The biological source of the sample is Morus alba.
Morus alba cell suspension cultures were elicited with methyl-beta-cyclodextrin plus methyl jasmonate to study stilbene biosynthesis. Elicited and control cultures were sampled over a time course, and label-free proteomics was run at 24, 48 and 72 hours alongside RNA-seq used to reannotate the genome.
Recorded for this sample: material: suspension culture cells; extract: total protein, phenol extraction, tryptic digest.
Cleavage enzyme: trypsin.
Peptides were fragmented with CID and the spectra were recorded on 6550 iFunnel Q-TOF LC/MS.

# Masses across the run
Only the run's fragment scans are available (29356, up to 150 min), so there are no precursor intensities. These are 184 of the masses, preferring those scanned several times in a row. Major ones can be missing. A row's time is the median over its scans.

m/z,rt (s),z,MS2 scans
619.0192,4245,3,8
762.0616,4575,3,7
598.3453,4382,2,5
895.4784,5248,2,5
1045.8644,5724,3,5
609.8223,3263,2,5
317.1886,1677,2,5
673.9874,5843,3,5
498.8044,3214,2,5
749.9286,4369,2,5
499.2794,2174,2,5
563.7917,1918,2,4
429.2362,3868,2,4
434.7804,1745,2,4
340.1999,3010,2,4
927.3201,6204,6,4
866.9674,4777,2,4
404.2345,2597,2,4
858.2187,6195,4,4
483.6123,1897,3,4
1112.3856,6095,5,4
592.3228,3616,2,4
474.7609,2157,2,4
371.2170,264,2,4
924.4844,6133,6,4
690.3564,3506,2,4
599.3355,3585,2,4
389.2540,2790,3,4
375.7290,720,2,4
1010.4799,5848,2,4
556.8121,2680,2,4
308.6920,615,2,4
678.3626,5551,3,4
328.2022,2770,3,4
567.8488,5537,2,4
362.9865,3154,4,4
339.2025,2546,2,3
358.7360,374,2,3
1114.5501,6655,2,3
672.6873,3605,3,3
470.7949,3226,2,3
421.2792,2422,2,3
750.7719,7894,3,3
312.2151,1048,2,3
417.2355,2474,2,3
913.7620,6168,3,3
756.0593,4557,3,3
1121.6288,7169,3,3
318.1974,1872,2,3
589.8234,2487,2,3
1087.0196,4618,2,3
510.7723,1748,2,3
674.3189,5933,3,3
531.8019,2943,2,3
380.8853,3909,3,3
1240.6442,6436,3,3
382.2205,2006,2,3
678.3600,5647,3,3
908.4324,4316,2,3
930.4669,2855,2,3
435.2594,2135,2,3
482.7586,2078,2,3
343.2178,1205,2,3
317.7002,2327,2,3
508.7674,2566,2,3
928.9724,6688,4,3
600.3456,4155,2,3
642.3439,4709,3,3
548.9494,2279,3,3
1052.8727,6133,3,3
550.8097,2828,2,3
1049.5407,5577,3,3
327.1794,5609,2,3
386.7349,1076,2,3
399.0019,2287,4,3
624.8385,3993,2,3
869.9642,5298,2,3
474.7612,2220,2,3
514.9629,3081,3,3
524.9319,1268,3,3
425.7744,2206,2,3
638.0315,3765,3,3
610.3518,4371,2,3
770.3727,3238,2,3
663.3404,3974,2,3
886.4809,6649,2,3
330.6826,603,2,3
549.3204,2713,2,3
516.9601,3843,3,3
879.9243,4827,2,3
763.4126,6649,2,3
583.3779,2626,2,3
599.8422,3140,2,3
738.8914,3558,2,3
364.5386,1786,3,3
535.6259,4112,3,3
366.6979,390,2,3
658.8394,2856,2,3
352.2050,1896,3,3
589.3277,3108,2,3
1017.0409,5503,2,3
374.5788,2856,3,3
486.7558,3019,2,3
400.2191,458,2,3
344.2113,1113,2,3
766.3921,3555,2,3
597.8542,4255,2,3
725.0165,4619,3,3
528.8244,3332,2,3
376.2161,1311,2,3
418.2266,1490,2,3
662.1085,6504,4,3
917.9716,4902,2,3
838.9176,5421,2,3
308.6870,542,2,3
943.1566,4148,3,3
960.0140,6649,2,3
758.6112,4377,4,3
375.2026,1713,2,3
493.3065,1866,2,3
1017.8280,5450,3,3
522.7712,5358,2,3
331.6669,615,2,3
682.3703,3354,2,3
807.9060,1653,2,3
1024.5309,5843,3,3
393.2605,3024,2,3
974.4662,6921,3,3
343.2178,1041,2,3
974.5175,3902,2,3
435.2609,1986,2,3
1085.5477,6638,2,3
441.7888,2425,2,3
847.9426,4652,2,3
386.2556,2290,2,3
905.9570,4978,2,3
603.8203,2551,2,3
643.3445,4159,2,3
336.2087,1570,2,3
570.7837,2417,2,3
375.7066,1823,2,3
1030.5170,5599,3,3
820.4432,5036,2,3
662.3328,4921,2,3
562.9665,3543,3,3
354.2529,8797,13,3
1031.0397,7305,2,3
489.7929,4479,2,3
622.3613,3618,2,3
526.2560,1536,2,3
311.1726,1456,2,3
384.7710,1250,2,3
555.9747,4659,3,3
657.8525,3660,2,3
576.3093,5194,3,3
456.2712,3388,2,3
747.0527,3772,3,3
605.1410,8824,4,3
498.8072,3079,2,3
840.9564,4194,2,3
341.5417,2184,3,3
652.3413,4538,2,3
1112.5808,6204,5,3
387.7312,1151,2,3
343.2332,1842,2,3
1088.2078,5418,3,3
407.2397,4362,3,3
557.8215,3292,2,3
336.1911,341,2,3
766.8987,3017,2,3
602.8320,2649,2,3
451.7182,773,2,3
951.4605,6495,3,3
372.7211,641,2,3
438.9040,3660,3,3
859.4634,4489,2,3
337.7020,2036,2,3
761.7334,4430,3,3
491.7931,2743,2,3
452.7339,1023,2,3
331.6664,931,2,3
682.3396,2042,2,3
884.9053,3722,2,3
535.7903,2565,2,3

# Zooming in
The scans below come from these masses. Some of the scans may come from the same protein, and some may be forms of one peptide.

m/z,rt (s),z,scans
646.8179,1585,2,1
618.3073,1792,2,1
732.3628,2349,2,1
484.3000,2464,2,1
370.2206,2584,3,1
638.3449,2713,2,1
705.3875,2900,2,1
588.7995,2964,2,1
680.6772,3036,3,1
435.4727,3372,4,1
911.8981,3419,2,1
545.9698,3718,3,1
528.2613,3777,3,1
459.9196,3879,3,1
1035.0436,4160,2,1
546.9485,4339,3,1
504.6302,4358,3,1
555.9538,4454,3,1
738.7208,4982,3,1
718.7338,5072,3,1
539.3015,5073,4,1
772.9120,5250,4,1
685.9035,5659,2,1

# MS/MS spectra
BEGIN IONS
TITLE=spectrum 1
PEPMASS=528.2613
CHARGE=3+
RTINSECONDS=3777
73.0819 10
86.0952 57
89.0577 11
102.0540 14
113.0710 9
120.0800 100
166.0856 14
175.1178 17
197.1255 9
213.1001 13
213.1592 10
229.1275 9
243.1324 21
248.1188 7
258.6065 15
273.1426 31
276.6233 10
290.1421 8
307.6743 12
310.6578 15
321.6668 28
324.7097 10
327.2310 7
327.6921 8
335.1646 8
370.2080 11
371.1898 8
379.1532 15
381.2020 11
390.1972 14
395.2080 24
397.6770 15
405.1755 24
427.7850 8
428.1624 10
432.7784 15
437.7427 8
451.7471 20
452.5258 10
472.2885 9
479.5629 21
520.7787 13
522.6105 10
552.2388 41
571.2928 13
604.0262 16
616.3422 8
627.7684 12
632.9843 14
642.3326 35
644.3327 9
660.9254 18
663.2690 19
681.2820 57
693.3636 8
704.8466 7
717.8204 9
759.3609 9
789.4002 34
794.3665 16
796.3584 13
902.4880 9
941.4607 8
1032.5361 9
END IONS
ID: RPPGYAFLEFDDR, near certain
Source protein: Serine/arginine-rich splicing factor 7 (L484_027802, W9RD44, Morus notabilis)
Fragment assignments: 86.0952 imm(L/I), 102.0540 imm(E), 120.0800 imm(F), 175.1178 y1, 243.1324 internal LE, 276.6233 y4^2+, 290.1421 y2, 321.6668 b6^2+, 395.2080 b7^2+, 405.1755 y3, 451.7471 b8^2+, 552.2388 y4, 571.2928 b5, 642.3326 b6, 663.2690 y5-H2O, 681.2820 y5, 789.4002 b7, 794.3665 y6, 902.4880 b8

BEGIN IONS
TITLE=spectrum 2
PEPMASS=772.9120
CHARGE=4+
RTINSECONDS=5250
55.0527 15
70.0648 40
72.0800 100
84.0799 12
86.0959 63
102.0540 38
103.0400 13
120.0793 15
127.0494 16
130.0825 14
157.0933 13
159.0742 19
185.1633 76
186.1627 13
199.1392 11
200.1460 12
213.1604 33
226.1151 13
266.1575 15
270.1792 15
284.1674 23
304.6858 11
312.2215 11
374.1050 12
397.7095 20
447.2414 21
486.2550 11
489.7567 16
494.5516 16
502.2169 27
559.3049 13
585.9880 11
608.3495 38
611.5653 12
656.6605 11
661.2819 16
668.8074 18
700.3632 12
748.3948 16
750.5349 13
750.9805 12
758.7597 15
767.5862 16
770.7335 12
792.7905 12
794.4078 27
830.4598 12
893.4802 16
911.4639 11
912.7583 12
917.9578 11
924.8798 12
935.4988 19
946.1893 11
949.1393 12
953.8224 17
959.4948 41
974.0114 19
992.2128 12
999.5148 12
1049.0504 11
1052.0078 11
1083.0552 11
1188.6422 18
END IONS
ID: VLGSEDLPIFALQDDRVVEVVGEPAGVHK, very likely
Source protein: Poly(RC)-binding protein 1 (L484_024555, W9RHP7, Morus notabilis)
Fragment assignments: 70.0648 imm(P), 72.0800 imm(V), 84.0799 imm(K-NH3), 86.0959 imm(L/I), 102.0540 imm(E), 120.0793 imm(F), 185.1633 a2, 213.1604 b2, 226.1151 internal PAG, 266.1575 y2-H2O, 270.1792 b3, 284.1674 y2, 397.7095 y8^2+, 447.2414 y9^2+, 486.2550 b5, 608.3495 y6, 794.4078 y8, 893.4802 y9, 911.4639 y25^3+, 959.4948 y27^3+, 974.0114 y18^2+, 1049.0504 b19^2+, 1083.0552 y20^2+

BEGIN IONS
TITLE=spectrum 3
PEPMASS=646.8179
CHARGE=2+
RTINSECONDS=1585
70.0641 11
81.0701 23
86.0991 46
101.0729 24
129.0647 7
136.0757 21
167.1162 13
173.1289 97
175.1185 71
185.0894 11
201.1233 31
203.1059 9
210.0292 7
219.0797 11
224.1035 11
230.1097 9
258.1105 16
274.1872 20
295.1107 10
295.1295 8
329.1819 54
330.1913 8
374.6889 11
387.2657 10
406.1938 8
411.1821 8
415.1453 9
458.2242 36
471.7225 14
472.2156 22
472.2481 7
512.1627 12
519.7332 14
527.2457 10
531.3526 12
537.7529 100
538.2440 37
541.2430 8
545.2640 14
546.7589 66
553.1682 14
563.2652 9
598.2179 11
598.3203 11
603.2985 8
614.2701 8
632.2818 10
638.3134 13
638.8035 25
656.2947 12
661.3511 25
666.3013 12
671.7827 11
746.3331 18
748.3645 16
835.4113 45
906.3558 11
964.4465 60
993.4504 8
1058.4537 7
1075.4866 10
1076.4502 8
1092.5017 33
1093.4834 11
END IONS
ID: SIQESSNC[Carbamidomethyl]IVR, near certain
Source protein: Poly(RC)-binding protein 1 (L484_024555, W9RHP7, Morus notabilis)
Fragment assignments: 86.0991 imm(L/I), 173.1289 a2, 175.1185 y1, 201.1233 b2, 258.1105 internal QE, 274.1872 y2, 329.1819 b3, 374.6889 y6^2+, 387.2657 y3, 458.2242 b4, 527.2457 b5-H2O, 537.7529 y9-H2O^2+, 538.2440 y9-NH3^2+, 545.2640 b5, 546.7589 y9^2+, 603.2985 y10^2+, 614.2701 b6-H2O, 632.2818 b6, 638.3134 precursor-NH3^2+, 661.3511 y5, 746.3331 b7, 748.3645 y6, 835.4113 y7, 906.3558 b8, 964.4465 y8, 1075.4866 y9-NH3, 1092.5017 y9

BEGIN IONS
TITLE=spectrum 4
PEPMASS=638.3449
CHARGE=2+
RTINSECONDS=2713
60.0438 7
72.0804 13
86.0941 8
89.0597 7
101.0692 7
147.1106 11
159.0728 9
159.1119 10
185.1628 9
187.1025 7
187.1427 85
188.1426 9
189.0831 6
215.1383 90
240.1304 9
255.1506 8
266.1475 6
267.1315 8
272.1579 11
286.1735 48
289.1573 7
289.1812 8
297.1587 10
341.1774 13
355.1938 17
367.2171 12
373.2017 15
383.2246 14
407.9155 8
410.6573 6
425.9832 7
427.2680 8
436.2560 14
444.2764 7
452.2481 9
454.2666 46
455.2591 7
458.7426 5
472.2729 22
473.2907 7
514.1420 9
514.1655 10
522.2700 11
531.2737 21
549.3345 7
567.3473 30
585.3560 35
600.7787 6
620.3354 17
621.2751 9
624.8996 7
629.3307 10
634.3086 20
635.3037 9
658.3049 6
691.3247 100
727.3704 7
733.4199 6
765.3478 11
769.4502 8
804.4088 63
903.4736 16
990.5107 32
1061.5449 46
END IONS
ID: TLASVLGSEEAAK, near certain
Source protein: Inhibitor I9 domain-containing protein (L484_003889, W9S1E1, Morus notabilis)
Fragment assignments: 60.0438 imm(S), 72.0804 imm(V), 86.0941 imm(L/I), 147.1106 y1, 187.1427 a2, 215.1383 b2, 272.1579 y3-NH3, 286.1735 b3, 355.1938 b4-H2O, 373.2017 b4, 444.2764 a5, 452.2481 y9^2+, 454.2666 b5-H2O, 472.2729 b5, 522.2700 y11-H2O^2+, 531.2737 y11^2+, 567.3473 b6-H2O, 585.3560 b6, 629.3307 precursor-H2O^2+, 634.3086 y6, 691.3247 y7, 804.4088 y8, 903.4736 y9, 990.5107 y10, 1061.5449 y11

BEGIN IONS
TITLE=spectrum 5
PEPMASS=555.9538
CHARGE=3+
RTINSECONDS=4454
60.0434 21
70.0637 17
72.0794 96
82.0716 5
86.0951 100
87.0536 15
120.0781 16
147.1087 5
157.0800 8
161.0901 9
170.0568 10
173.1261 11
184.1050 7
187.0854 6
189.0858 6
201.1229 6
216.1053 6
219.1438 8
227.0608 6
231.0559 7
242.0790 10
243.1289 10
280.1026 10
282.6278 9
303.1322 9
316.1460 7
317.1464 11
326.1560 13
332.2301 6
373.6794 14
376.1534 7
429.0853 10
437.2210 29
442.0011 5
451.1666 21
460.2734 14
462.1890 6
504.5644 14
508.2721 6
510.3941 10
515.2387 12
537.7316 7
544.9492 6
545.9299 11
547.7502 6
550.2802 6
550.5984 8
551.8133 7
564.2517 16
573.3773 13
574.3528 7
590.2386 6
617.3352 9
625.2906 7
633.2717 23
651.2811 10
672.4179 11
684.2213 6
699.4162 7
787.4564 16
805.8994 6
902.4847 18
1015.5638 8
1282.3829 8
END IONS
ID: [Formyl]-HNGNISLDDVIEIAK, very likely
Source protein: 60S ribosomal protein L12 (L484_007651, W9R6G5, Morus notabilis)
Fragment assignments: 60.0434 imm(S), 72.0794 imm(V), 86.0951 imm(L/I), 87.0536 imm(N), 201.1229 y2-NH3, 280.1026 b2, 282.6278 b5^2+, 373.6794 b7-H2O^2+, 451.1666 b4, 460.2734 y4, 550.2802 precursor-NH3^3+, 564.2517 b5, 633.2717 b6-H2O, 651.2811 b6, 672.4179 y6, 787.4564 y7, 902.4847 y8, 1015.5638 y9

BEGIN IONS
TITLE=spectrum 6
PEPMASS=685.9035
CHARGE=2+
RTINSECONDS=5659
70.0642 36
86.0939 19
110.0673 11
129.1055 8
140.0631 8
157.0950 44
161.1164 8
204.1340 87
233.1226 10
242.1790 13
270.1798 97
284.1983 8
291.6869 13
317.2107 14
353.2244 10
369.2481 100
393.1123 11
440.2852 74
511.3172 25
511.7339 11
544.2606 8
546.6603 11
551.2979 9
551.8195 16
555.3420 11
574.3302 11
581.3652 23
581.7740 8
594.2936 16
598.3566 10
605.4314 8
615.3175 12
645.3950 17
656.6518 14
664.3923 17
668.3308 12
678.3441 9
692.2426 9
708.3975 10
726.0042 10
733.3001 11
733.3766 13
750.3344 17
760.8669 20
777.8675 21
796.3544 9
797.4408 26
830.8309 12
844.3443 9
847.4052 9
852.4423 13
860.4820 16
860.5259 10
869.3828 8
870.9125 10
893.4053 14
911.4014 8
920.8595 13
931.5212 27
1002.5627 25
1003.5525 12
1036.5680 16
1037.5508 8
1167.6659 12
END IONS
ID: [Carbamyl]-LLVAASQAGSLIGK, very likely
Source protein: Poly(RC)-binding protein 1 (L484_024555, W9RHP7, Morus notabilis)
Fragment assignments: 86.0939 imm(L/I), 157.0950 b1, 204.1340 y2, 270.1798 b2, 284.1983 internal LVA, 369.2481 b3, 440.2852 b4, 511.3172 b5, 598.3566 b6, 645.3950 y7, 708.3975 b7-H2O, 797.4408 b8, 860.4820 y9, 931.5212 y10, 1002.5627 y11, 1036.5680 b11-H2O, 1037.5508 b11-NH3, 1167.6659 b12

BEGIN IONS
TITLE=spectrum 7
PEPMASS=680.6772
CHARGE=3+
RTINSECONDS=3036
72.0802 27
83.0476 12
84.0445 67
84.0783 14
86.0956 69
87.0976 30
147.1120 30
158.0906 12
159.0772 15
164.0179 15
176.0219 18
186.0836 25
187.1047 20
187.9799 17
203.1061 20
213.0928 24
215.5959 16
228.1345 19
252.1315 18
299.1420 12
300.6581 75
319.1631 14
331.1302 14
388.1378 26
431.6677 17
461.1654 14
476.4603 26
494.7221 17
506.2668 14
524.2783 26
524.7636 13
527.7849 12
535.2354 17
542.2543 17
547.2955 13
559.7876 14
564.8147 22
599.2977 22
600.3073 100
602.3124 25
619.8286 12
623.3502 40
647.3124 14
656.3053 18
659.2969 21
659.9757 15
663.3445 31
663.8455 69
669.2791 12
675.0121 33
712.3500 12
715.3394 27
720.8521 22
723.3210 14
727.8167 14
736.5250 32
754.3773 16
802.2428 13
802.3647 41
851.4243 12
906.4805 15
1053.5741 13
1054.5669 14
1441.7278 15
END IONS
ID: VSTVHVMSVLGQSDPPSSGR, very likely
Source protein: glucan endo-1,3-beta-D-glucosidase (L484_027431, W9SMB5, Morus notabilis)
Fragment assignments: 72.0802 imm(V), 84.0445 imm(Q-NH3), 86.0956 imm(L/I), 158.0906 y1-NH3, 187.1047 b2, 252.1315 y5^2+, 300.6581 y6^2+, 506.2668 b5-H2O, 524.2783 b5, 542.2543 y11-NH3^2+, 600.3073 y6, 619.8286 b12^2+, 623.3502 b6, 663.3445 b13^2+, 675.0121 precursor-NH3^3+, 712.3500 b14-NH3^2+, 715.3394 y7, 720.8521 b14^2+, 754.3773 b7, 802.3647 y8, 1053.5741 b10

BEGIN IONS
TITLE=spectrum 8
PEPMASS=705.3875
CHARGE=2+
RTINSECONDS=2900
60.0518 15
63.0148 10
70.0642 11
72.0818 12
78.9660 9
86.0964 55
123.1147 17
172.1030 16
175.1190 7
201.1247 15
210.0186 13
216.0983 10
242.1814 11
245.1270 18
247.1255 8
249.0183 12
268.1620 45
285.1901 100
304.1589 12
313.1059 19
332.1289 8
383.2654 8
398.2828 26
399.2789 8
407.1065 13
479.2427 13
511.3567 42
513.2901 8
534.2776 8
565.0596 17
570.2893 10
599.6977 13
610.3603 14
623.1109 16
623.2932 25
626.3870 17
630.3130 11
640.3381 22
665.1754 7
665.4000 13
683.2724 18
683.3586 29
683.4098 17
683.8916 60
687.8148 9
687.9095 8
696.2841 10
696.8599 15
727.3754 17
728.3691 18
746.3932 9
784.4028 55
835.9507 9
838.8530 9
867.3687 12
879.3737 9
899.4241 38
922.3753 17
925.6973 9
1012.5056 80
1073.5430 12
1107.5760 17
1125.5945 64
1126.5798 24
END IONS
ID: IK[Carbamyl]ILDGPPGTAER, toss-up; else [Carbamyl]-IKILDGPPGTAER, long shot
Source protein: Poly(RC)-binding protein 1 (L484_024555, W9RHP7, Morus notabilis)
Fragment assignments (top candidate): 70.0642 imm(P), 86.0964 imm(L/I), 175.1190 y1, 268.1620 b2-NH3, 285.1901 b2, 304.1589 y2, 398.2828 b3, 511.3567 b4, 626.3870 b5, 630.3130 y6, 640.3381 y12-NH3^2+, 665.4000 b6-H2O, 683.4098 b6, 727.3754 y7, 784.4028 y8, 899.4241 y9, 1012.5056 y10, 1107.5760 y11-H2O, 1125.5945 y11

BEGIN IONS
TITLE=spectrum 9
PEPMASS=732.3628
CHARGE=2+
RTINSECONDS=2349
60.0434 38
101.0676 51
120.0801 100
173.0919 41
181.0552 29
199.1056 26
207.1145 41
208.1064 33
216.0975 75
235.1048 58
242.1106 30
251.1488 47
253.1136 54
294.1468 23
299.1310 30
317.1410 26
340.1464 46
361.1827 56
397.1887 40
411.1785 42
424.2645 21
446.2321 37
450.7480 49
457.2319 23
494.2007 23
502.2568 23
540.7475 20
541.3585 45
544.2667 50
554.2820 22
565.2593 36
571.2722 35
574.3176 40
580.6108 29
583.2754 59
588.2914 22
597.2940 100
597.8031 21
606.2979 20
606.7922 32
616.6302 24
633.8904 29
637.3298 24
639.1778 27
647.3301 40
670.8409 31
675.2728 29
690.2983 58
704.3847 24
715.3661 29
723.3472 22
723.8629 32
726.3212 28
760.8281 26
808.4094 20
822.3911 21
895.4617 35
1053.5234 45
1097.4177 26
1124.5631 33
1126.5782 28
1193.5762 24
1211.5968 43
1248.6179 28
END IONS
ID: SQTVQLHSATASFS, near certain
Source protein: a variant or close relative of Inhibitor I9 domain-containing protein (L484_003889, W9S1E1, Morus notabilis)
Fragment assignments: 60.0434 a1, 120.0801 imm(F), 173.0919 internal AT, 216.0975 b2, 235.1048 y2-H2O, 251.1488 internal LH, 253.1136 y2, 299.1310 b3-H2O, 317.1410 b3, 340.1464 y3, 411.1785 y4, 544.2667 b5, 554.2820 b11-NH3^2+, 565.2593 y6-H2O, 583.2754 y6, 597.2940 b12-H2O^2+, 606.2979 b12^2+, 670.8409 b13-H2O^2+, 723.3472 precursor-H2O^2+, 1053.5234 b10, 1124.5631 b11, 1193.5762 b12-H2O, 1211.5968 b12, 1248.6179 y12

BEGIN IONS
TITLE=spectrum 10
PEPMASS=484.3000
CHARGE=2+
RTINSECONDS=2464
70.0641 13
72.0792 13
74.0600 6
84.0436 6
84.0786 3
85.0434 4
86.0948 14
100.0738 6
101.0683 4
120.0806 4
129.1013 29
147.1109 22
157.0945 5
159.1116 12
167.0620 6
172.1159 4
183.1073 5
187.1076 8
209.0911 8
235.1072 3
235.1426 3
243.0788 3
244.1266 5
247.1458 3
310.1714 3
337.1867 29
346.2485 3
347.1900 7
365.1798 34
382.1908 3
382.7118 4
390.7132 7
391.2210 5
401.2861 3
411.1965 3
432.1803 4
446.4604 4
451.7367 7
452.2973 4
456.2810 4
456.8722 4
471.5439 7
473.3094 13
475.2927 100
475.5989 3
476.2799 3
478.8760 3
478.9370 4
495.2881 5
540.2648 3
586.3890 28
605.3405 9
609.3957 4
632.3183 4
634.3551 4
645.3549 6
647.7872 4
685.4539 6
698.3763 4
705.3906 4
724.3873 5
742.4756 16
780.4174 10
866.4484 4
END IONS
ID: QPGVLQVVK, very likely
Source protein: Inhibitor I9 domain-containing protein (L484_003889, W9S1E1, Morus notabilis)
Fragment assignments: 70.0641 imm(P), 72.0792 imm(V), 84.0436 imm(Q-NH3), 84.0786 imm(K-NH3), 86.0948 imm(L/I), 101.0683 a1, 129.1013 y1-H2O, 147.1109 y1, 157.0945 internal GV, 209.0911 b2-NH3, 365.1798 b4-NH3, 456.2810 y4-NH3, 473.3094 y4, 475.2927 precursor-H2O^2+, 495.2881 b5, 586.3890 y5, 605.3405 b6-H2O, 685.4539 y6, 705.3906 b7-NH3, 742.4756 y7

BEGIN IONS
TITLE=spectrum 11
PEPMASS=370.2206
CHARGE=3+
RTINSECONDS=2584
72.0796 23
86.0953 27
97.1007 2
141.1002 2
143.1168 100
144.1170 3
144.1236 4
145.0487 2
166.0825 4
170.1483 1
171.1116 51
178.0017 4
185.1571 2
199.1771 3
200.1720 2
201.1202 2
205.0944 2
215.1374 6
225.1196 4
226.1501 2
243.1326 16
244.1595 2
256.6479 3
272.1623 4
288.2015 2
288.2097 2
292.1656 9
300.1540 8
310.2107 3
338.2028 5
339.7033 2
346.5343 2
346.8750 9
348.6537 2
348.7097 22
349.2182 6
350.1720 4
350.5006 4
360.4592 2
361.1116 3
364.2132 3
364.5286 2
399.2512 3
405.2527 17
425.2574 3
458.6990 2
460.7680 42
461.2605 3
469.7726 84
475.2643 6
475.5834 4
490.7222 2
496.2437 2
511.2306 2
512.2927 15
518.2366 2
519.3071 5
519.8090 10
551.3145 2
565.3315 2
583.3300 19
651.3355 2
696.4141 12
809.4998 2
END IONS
ID: AVELIASHLR, near certain
Source protein: Poly(RC)-binding protein 1 (L484_024555, W9RHP7, Morus notabilis)
Fragment assignments: 72.0796 imm(V), 86.0953 imm(L/I), 143.1168 a2, 171.1116 b2, 215.1374 internal EL-CO, 243.1326 internal EL, 256.6479 y4^2+, 272.1623 a3, 288.2015 y2, 292.1656 y5^2+, 300.1540 b3, 339.7033 y6-H2O^2+, 348.7097 y6^2+, 364.2132 precursor-H2O^3+, 405.2527 y7^2+, 425.2574 y3, 460.7680 y8-H2O^2+, 461.2605 y8-NH3^2+, 469.7726 y8^2+, 512.2927 y4, 519.3071 y9^2+, 583.3300 y5, 696.4141 y6, 809.4998 y7

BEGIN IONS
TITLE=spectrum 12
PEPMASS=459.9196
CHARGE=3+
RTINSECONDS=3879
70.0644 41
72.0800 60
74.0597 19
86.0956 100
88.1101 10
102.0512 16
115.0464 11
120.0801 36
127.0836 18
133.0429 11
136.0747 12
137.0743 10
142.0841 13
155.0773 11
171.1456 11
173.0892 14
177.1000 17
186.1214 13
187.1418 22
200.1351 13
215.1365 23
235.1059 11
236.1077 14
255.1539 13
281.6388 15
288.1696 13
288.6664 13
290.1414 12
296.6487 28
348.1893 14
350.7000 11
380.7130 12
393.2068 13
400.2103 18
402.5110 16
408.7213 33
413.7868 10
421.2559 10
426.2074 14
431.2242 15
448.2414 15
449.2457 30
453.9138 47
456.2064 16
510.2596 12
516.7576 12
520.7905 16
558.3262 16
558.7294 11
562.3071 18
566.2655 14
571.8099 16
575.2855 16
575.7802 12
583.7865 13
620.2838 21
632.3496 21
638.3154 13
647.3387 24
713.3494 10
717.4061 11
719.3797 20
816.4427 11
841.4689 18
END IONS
ID: ITAYLPSGGPFVR, very likely
Source protein: Biotin carboxylase (L484_008219, W9RVM8, Morus notabilis)
Fragment assignments: 70.0644 imm(P), 72.0800 imm(V), 74.0597 imm(T), 86.0956 imm(L/I), 120.0801 imm(F), 136.0747 imm(Y), 187.1418 a2, 215.1365 b2, 235.1059 internal AY, 288.1696 y5^2+, 348.1893 internal AYL, 400.2103 y8-NH3^2+, 408.7213 y8^2+, 421.2559 y3, 431.2242 b4-H2O, 449.2457 b4, 453.9138 precursor-H2O^3+, 632.3496 y6, 719.3797 y7, 816.4427 y8

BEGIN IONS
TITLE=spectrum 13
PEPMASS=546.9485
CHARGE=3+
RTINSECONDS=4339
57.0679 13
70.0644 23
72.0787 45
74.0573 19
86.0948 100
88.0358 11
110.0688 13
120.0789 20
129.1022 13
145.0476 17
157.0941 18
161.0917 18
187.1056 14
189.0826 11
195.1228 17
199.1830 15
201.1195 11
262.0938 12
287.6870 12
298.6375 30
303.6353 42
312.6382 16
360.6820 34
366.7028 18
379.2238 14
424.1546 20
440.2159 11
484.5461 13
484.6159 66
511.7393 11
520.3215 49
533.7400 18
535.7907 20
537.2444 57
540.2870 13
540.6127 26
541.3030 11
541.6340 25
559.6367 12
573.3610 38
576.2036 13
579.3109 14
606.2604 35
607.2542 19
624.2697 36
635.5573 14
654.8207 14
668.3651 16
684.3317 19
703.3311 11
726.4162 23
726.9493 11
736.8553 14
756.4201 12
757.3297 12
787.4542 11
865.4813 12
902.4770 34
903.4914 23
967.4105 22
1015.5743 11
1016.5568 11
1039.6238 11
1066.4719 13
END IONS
Relative to scan 5, this peptide measures about 27.02 Da lighter. Recurring here: that scan's y7 and y8. Shifted by that mass: that scan's b4 to 424.1546, b6 to 624.2697.
ID: HN[Deamidated]GNISLDDVIEIAK, very likely; else HNGN[Deamidated]ISLDDVIEIAK, long shot
Source protein: 60S ribosomal protein L12 (L484_007651, W9R6G5, Morus notabilis)
Fragment assignments (top candidate): 72.0787 imm(V), 86.0948 imm(L/I), 110.0688 imm(H), 129.1022 y1-H2O, 201.1195 y2-NH3, 303.6353 b6-H2O^2+, 312.6382 b6^2+, 424.1546 b4, 533.7400 b10^2+, 573.3610 y5, 606.2604 b6-H2O, 624.2697 b6, 787.4542 y7, 902.4770 y8, 967.4105 b9, 1066.4719 b10

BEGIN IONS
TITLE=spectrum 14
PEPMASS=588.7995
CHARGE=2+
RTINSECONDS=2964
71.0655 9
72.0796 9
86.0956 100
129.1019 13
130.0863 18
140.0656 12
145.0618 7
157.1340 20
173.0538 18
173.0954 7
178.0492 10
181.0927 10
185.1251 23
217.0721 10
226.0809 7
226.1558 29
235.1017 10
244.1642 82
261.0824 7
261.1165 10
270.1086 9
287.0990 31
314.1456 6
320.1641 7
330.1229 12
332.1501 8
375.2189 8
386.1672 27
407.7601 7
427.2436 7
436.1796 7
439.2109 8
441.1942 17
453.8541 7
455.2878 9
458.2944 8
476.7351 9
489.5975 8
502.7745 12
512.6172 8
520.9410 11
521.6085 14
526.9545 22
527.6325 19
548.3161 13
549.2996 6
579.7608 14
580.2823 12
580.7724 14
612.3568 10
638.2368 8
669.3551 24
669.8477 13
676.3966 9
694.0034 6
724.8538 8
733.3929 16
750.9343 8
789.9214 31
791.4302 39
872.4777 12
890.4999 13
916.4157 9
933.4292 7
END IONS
ID: N[Deamidated]GNVDTAFIPK, near certain
Source protein: Biotin carboxylase (L484_008219, W9RVM8, Morus notabilis)
Fragment assignments: 72.0796 imm(V), 86.0956 imm(L/I), 129.1019 y1-H2O, 130.0863 y1-NH3, 145.0618 a2, 173.0538 b2, 226.1558 y2-H2O, 244.1642 y2, 287.0990 b3, 386.1672 b4, 502.7745 y9^2+, 580.2823 precursor-NH3^2+, 676.3966 y6, 791.4302 y7, 890.4999 y8, 933.4292 b9

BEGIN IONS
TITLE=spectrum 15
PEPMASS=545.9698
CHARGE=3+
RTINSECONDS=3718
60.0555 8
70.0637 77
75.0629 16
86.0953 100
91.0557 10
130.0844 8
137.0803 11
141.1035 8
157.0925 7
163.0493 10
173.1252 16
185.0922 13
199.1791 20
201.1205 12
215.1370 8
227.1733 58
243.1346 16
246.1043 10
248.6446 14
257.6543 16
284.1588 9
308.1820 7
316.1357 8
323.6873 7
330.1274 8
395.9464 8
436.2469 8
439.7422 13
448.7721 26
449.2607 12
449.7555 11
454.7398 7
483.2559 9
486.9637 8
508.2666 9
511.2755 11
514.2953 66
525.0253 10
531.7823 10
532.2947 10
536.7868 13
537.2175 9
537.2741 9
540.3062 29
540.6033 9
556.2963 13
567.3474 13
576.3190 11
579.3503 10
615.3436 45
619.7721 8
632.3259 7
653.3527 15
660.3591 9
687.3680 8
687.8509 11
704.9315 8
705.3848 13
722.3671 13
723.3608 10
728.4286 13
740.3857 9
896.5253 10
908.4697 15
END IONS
ID: LLEEAPSPALTPELR, near certain
Source protein: Biotin carboxylase (L484_008219, W9RVM8, Morus notabilis)
Fragment assignments: 70.0637 imm(P), 86.0953 imm(L/I), 185.0922 internal PS, 199.1791 a2, 215.1370 internal LT, 227.1733 b2, 243.1346 internal LE, 248.6446 y4-H2O^2+, 257.6543 y4^2+, 308.1820 y5^2+, 330.1274 internal EEA, 448.7721 y8^2+, 514.2953 y4, 532.2947 y10-NH3^2+, 556.2963 b5, 576.3190 y11^2+, 615.3436 y5, 632.3259 y12-NH3^2+, 653.3527 b6, 722.3671 b7-H2O, 728.4286 y6, 740.3857 b7, 896.5253 y8, 908.4697 b9

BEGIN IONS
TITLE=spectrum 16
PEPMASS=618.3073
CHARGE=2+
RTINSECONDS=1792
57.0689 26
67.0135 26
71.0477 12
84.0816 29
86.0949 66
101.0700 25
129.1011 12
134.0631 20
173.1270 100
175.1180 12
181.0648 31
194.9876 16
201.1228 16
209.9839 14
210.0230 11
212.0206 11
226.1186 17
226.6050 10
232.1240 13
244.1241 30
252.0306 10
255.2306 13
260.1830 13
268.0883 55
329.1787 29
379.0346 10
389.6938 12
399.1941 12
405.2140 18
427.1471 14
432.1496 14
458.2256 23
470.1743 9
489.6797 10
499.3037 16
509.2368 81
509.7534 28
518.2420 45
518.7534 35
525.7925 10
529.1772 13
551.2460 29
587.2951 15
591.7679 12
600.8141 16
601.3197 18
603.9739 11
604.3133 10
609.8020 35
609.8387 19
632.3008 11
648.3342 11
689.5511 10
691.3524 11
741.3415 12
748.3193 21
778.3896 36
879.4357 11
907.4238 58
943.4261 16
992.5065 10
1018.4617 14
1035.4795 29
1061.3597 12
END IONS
Relative to scan 3, this peptide measures about 57.02 Da lighter. The peaks in common include scan 3's b2, b3, b4 and y1. Moved by the same mass, divided by the ion's charge: scan 3's y6 to 691.3524, y7 to 778.3896, y8 to 907.4238, y9 to 1035.4795, y9^2+ to 518.2420.
ID: SIQESSNCIVR, near certain
Source protein: Poly(RC)-binding protein 1 (L484_024555, W9RHP7, Morus notabilis)
Fragment assignments: 86.0949 imm(L/I), 101.0700 imm(Q), 173.1270 a2, 175.1180 y1, 201.1228 b2, 329.1787 b3, 389.6938 y7^2+, 458.2256 b4, 509.2368 y9-H2O^2+, 518.2420 y9^2+, 587.2951 y5-NH3, 604.3133 y5, 609.8020 precursor-NH3^2+, 691.3524 y6, 778.3896 y7, 907.4238 y8, 1018.4617 y9-NH3, 1035.4795 y9

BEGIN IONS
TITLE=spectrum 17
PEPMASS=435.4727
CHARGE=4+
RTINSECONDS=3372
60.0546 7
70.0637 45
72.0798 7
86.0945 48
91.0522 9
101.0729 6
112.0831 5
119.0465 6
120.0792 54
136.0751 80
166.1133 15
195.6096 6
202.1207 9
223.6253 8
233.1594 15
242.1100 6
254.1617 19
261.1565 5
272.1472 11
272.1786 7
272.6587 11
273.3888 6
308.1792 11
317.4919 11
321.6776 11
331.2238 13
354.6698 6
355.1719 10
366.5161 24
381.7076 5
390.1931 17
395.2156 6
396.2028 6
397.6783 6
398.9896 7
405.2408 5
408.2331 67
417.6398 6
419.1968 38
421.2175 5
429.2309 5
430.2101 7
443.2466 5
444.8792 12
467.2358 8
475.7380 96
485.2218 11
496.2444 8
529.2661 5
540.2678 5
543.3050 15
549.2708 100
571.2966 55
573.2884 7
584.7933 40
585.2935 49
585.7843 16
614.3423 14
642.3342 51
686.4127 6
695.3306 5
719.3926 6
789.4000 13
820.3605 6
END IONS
Against scan 1, the neutral mass is about 156.10 Da heavier. Recurring here: that scan's b5, b6 and b7. Moved by the same mass, divided by the ion's charge: scan 1's y1 to 331.2238 (y2 here), y4^2+ to 354.6698 (y5^2+ here).
ID: RPPGYAFLEFDDRR, near certain
Source protein: Serine/arginine-rich splicing factor 7 (L484_027802, W9RD44, Morus notabilis)
Fragment assignments: 70.0637 imm(P), 86.0945 imm(L/I), 120.0792 imm(F), 136.0751 imm(Y), 166.1133 y2^2+, 223.6253 y3^2+, 254.1617 b2, 261.1565 internal FL, 317.4919 y7^3+, 321.6776 b6^2+, 331.2238 y2, 354.6698 y5^2+, 366.5161 y8^3+, 390.1931 y9^3+, 408.2331 b4, 419.1968 y6^2+, 475.7380 y7^2+, 540.2678 y8-H2O^2+, 543.3050 a5, 549.2708 y8^2+, 571.2966 b5, 584.7933 y9^2+, 585.2935 y9^2+ M+1, 614.3423 a6, 642.3342 b6, 789.4000 b7, 820.3605 y6-NH3

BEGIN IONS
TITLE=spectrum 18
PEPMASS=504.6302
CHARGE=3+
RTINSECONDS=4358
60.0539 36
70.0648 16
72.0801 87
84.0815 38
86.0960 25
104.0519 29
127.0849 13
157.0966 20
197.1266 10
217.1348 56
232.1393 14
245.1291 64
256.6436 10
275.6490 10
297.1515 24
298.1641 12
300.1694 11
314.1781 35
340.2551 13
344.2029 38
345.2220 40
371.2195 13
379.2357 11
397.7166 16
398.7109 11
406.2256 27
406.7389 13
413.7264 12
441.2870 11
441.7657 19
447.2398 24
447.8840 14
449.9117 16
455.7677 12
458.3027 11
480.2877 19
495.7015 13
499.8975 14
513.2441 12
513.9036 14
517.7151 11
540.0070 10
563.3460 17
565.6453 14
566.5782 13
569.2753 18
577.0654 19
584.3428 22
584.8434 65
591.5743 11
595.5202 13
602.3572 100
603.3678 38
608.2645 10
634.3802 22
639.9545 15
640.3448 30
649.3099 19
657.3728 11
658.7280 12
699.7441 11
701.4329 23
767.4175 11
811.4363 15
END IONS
ID: MLVPAQK[Carbamyl]VGSIIGR, very likely
Source protein: Poly(RC)-binding protein 1 (L484_024555, W9RHP7, Morus notabilis)
Fragment assignments: 70.0648 imm(P), 72.0801 imm(V), 86.0960 imm(L/I), 104.0519 imm(M), 157.0966 internal VG, 197.1266 internal VP, 217.1348 a2, 232.1393 y2, 245.1291 b2, 297.1515 internal PAQ, 344.2029 b3, 345.2220 y3, 397.7166 b7-NH3^2+, 406.2256 b7^2+, 441.2870 y4-NH3, 447.2398 b8-NH3^2+, 455.7677 b8^2+, 458.3027 y4, 584.3428 b11^2+, 584.8434 y11^2+, 602.3572 y6, 634.3802 y12^2+, 640.3448 b6, 701.4329 y7, 811.4363 b7

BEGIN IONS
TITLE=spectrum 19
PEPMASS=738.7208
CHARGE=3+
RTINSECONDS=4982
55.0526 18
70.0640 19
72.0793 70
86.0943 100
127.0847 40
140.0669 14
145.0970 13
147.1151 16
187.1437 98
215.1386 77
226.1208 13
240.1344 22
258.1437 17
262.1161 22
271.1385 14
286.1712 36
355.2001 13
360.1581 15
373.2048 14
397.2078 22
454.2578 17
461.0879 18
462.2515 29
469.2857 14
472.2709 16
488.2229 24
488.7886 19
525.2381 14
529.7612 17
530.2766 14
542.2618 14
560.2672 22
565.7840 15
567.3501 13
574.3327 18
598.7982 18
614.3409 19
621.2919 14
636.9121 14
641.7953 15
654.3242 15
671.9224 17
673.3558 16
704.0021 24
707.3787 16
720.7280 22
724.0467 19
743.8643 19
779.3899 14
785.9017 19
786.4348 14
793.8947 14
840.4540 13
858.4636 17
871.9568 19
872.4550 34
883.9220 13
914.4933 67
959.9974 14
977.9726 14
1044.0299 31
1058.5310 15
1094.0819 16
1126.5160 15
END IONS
Against scan 4, the neutral mass is about 938.47 Da heavier. Recurring here: that scan's b2, b3, b4, b5 and y1.
ID: TLASVLGSEEAAK[Carbamyl]GALIYSYK, very likely
Source protein: Inhibitor I9 domain-containing protein (L484_003889, W9S1E1, Morus notabilis)
Fragment assignments: 72.0793 imm(V), 86.0943 imm(L/I), 147.1151 y1, 187.1437 a2, 215.1386 b2, 240.1344 internal ASV-H2O, 258.1437 internal ASV, 286.1712 b3, 355.2001 b4-H2O, 373.2048 b4, 397.2078 y3, 454.2578 b5-H2O, 472.2709 b5, 542.2618 y4-H2O, 560.2672 y4, 567.3501 b6-H2O, 614.3409 y11^2+, 673.3558 y5, 786.4348 y6, 840.4540 b9-H2O, 858.4636 b9, 871.9568 y16^2+, 872.4550 y16^2+ M+1, 914.4933 y8, 1058.5310 b11

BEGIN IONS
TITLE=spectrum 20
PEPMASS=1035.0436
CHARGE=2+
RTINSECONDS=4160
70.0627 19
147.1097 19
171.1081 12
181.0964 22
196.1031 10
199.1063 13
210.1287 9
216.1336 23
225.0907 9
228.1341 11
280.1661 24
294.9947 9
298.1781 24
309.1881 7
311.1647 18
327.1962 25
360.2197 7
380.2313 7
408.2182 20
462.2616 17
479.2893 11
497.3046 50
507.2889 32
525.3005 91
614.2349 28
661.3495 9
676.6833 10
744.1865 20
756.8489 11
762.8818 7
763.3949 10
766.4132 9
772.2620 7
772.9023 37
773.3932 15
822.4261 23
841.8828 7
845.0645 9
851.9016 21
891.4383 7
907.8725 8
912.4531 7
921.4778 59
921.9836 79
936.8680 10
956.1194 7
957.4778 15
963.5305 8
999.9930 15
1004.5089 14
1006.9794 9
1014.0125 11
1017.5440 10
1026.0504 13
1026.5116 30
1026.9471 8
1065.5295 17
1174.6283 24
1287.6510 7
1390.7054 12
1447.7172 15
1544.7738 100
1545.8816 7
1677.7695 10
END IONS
ID: AGVPTVPGSEGLLQSTEEAVK, near certain
Source protein: Biotin carboxylase (L484_008219, W9RVM8, Morus notabilis)
Fragment assignments: 70.0627 imm(P), 181.0964 internal PT-H2O, 199.1063 internal PT, 228.1341 b3, 280.1661 internal VPT-H2O, 298.1781 internal VPT, 408.2182 b5-H2O, 497.3046 a6, 507.2889 b6-H2O, 525.3005 b6, 766.4132 b9, 772.9023 y15^2+, 822.4261 y16^2+, 891.4383 y8, 921.4778 y18^2+, 921.9836 y18^2+ M+1, 1174.6283 y11, 1390.7054 y13, 1447.7172 y14, 1544.7738 y15

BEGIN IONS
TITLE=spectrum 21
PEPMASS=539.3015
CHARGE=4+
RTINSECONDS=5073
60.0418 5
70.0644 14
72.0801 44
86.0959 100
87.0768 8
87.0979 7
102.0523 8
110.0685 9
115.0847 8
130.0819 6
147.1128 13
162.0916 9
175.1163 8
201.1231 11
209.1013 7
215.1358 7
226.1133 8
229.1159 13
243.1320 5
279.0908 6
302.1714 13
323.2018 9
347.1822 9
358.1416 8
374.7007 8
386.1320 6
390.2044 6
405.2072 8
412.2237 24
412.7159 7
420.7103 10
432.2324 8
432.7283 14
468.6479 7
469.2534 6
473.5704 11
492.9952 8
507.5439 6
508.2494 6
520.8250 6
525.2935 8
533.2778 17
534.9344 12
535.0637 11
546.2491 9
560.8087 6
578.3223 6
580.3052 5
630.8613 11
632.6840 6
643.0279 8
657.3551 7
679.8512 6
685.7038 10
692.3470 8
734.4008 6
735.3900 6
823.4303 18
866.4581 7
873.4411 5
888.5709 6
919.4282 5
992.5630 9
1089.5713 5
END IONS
ID: VEIAHIAELIELPVDHVEK, very likely
Source protein: 26S proteasome non-ATPase regulatory subunit 11 (L484_020511, W9SB87, Morus notabilis)
Fragment assignments: 70.0644 imm(P), 72.0801 imm(V), 86.0959 imm(L/I), 87.0979 imm(L/I) M+1, 110.0685 imm(H), 147.1128 y1, 201.1231 a2, 209.1013 internal AH, 215.1358 internal EI-CO, 229.1159 b2, 243.1320 internal EI, 412.2237 y7^2+, 432.2324 b8^2+, 533.2778 y9^2+, 685.7038 y18^3+, 823.4303 y7

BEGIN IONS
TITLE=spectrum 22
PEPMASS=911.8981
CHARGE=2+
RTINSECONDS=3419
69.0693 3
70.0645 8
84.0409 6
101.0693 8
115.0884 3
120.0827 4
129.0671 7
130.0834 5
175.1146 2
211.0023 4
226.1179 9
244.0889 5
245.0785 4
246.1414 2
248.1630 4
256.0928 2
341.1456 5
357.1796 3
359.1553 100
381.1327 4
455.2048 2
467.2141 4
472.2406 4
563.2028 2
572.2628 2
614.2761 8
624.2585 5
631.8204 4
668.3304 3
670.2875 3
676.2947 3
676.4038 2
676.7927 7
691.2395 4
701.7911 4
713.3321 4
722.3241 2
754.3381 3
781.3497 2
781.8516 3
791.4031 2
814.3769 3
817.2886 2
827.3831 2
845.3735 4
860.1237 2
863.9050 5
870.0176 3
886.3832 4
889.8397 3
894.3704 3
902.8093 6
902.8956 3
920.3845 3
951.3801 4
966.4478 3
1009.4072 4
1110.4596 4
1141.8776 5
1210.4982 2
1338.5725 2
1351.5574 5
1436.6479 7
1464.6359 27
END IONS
ID: not identified

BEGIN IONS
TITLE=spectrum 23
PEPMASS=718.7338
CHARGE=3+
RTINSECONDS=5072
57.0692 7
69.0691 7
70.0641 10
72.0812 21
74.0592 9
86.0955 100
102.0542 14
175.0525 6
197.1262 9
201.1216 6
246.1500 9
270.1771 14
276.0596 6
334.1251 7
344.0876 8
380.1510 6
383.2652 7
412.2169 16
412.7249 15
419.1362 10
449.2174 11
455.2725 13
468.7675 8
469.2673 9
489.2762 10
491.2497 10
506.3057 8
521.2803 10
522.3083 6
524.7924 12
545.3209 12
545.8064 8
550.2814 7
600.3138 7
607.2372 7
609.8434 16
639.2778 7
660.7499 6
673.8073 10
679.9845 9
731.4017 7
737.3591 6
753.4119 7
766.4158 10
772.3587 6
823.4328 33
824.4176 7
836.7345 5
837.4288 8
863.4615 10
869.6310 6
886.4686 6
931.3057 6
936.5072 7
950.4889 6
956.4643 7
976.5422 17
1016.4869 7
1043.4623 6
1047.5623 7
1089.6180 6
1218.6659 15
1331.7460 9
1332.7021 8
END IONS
ID: VEIAHIAELIELPVDHVEK, very likely
Source protein: 26S proteasome non-ATPase regulatory subunit 11 (L484_020511, W9SB87, Morus notabilis)
Fragment assignments: 70.0641 imm(P), 72.0812 imm(V), 74.0592 y1^2+, 86.0955 imm(L/I), 102.0542 imm(E), 197.1262 internal PV, 201.1216 a2, 412.2169 y7^2+, 468.7675 y8^2+, 469.2673 y8^2+ M+1, 545.3209 b10^2+, 609.8434 b11^2+, 823.4328 y7, 863.4615 b8, 936.5072 y8, 976.5422 b9, 1047.5623 y9-H2O, 1089.6180 b10, 1218.6659 b11, 1331.7460 b12

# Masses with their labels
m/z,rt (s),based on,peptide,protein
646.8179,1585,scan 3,SIQESSNC[Carbamidomethyl]IVR,Poly(RC)-binding protein 1 (W9RHP7)
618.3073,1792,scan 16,SIQESSNCIVR,Poly(RC)-binding protein 1 (W9RHP7)
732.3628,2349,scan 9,SQTVQLHSATASFS,a variant or close relative of Inhibitor I9 domain-containing protein (W9S1E1)
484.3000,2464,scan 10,QPGVLQVVK,Inhibitor I9 domain-containing protein (W9S1E1)
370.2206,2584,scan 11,AVELIASHLR,Poly(RC)-binding protein 1 (W9RHP7)
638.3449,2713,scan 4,TLASVLGSEEAAK,Inhibitor I9 domain-containing protein (W9S1E1)
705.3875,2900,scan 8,IK[Carbamyl]ILDGPPGTAER (site uncertain),Poly(RC)-binding protein 1 (W9RHP7)
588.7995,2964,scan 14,N[Deamidated]GNVDTAFIPK,Biotin carboxylase (W9RVM8)
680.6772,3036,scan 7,VSTVHVMSVLGQSDPPSSGR,"glucan endo-1,3-beta-D-glucosidase (W9SMB5)"
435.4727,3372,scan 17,RPPGYAFLEFDDRR,Serine/arginine-rich splicing factor 7 (W9RD44)
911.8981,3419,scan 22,unlabelled,-
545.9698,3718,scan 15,LLEEAPSPALTPELR,Biotin carboxylase (W9RVM8)
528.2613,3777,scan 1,RPPGYAFLEFDDR,Serine/arginine-rich splicing factor 7 (W9RD44)
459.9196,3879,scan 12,ITAYLPSGGPFVR,Biotin carboxylase (W9RVM8)
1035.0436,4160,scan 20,AGVPTVPGSEGLLQSTEEAVK,Biotin carboxylase (W9RVM8)
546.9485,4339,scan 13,HN[Deamidated]GNISLDDVIEIAK (site uncertain),60S ribosomal protein L12 (W9R6G5)
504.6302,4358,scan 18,MLVPAQK[Carbamyl]VGSIIGR,Poly(RC)-binding protein 1 (W9RHP7)
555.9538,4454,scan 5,[Formyl]-HNGNISLDDVIEIAK,60S ribosomal protein L12 (W9R6G5)
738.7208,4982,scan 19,TLASVLGSEEAAK[Carbamyl]GALIYSYK,Inhibitor I9 domain-containing protein (W9S1E1)
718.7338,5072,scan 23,VEIAHIAELIELPVDHVEK,26S proteasome non-ATPase regulatory subunit 11 (W9SB87)
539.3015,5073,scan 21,VEIAHIAELIELPVDHVEK,26S proteasome non-ATPase regulatory subunit 11 (W9SB87)
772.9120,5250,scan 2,VLGSEDLPIFALQDDRVVEVVGEPAGVHK,Poly(RC)-binding protein 1 (W9RHP7)
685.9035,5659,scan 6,[Carbamyl]-LLVAASQAGSLIGK,Poly(RC)-binding protein 1 (W9RHP7)

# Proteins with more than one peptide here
- Scans 1 and 17: 2 peptides of Serine/arginine-rich splicing factor 7 (L484_027802, W9RD44, Morus notabilis). These scans cover residues 36-49 of its 244 residues.
- Scans 2, 3, 6, 8, 11, 16 and 18: 6 peptides of Poly(RC)-binding protein 1 (L484_024555, W9RHP7, Morus notabilis). These scans cover residues 74-87, 103-115, 166-179 and 186-235 of its 462 residues.
- Scans 4, 9, 10 and 19: 4 peptides of Inhibitor I9 domain-containing protein (L484_003889, W9S1E1, Morus notabilis) or of its close relatives.
- Scans 12, 14, 15 and 20: 4 peptides of Biotin carboxylase (L484_008219, W9RVM8, Morus notabilis). These scans cover residues 192-212, 304-318, 421-433 and 499-509 of its 534 residues.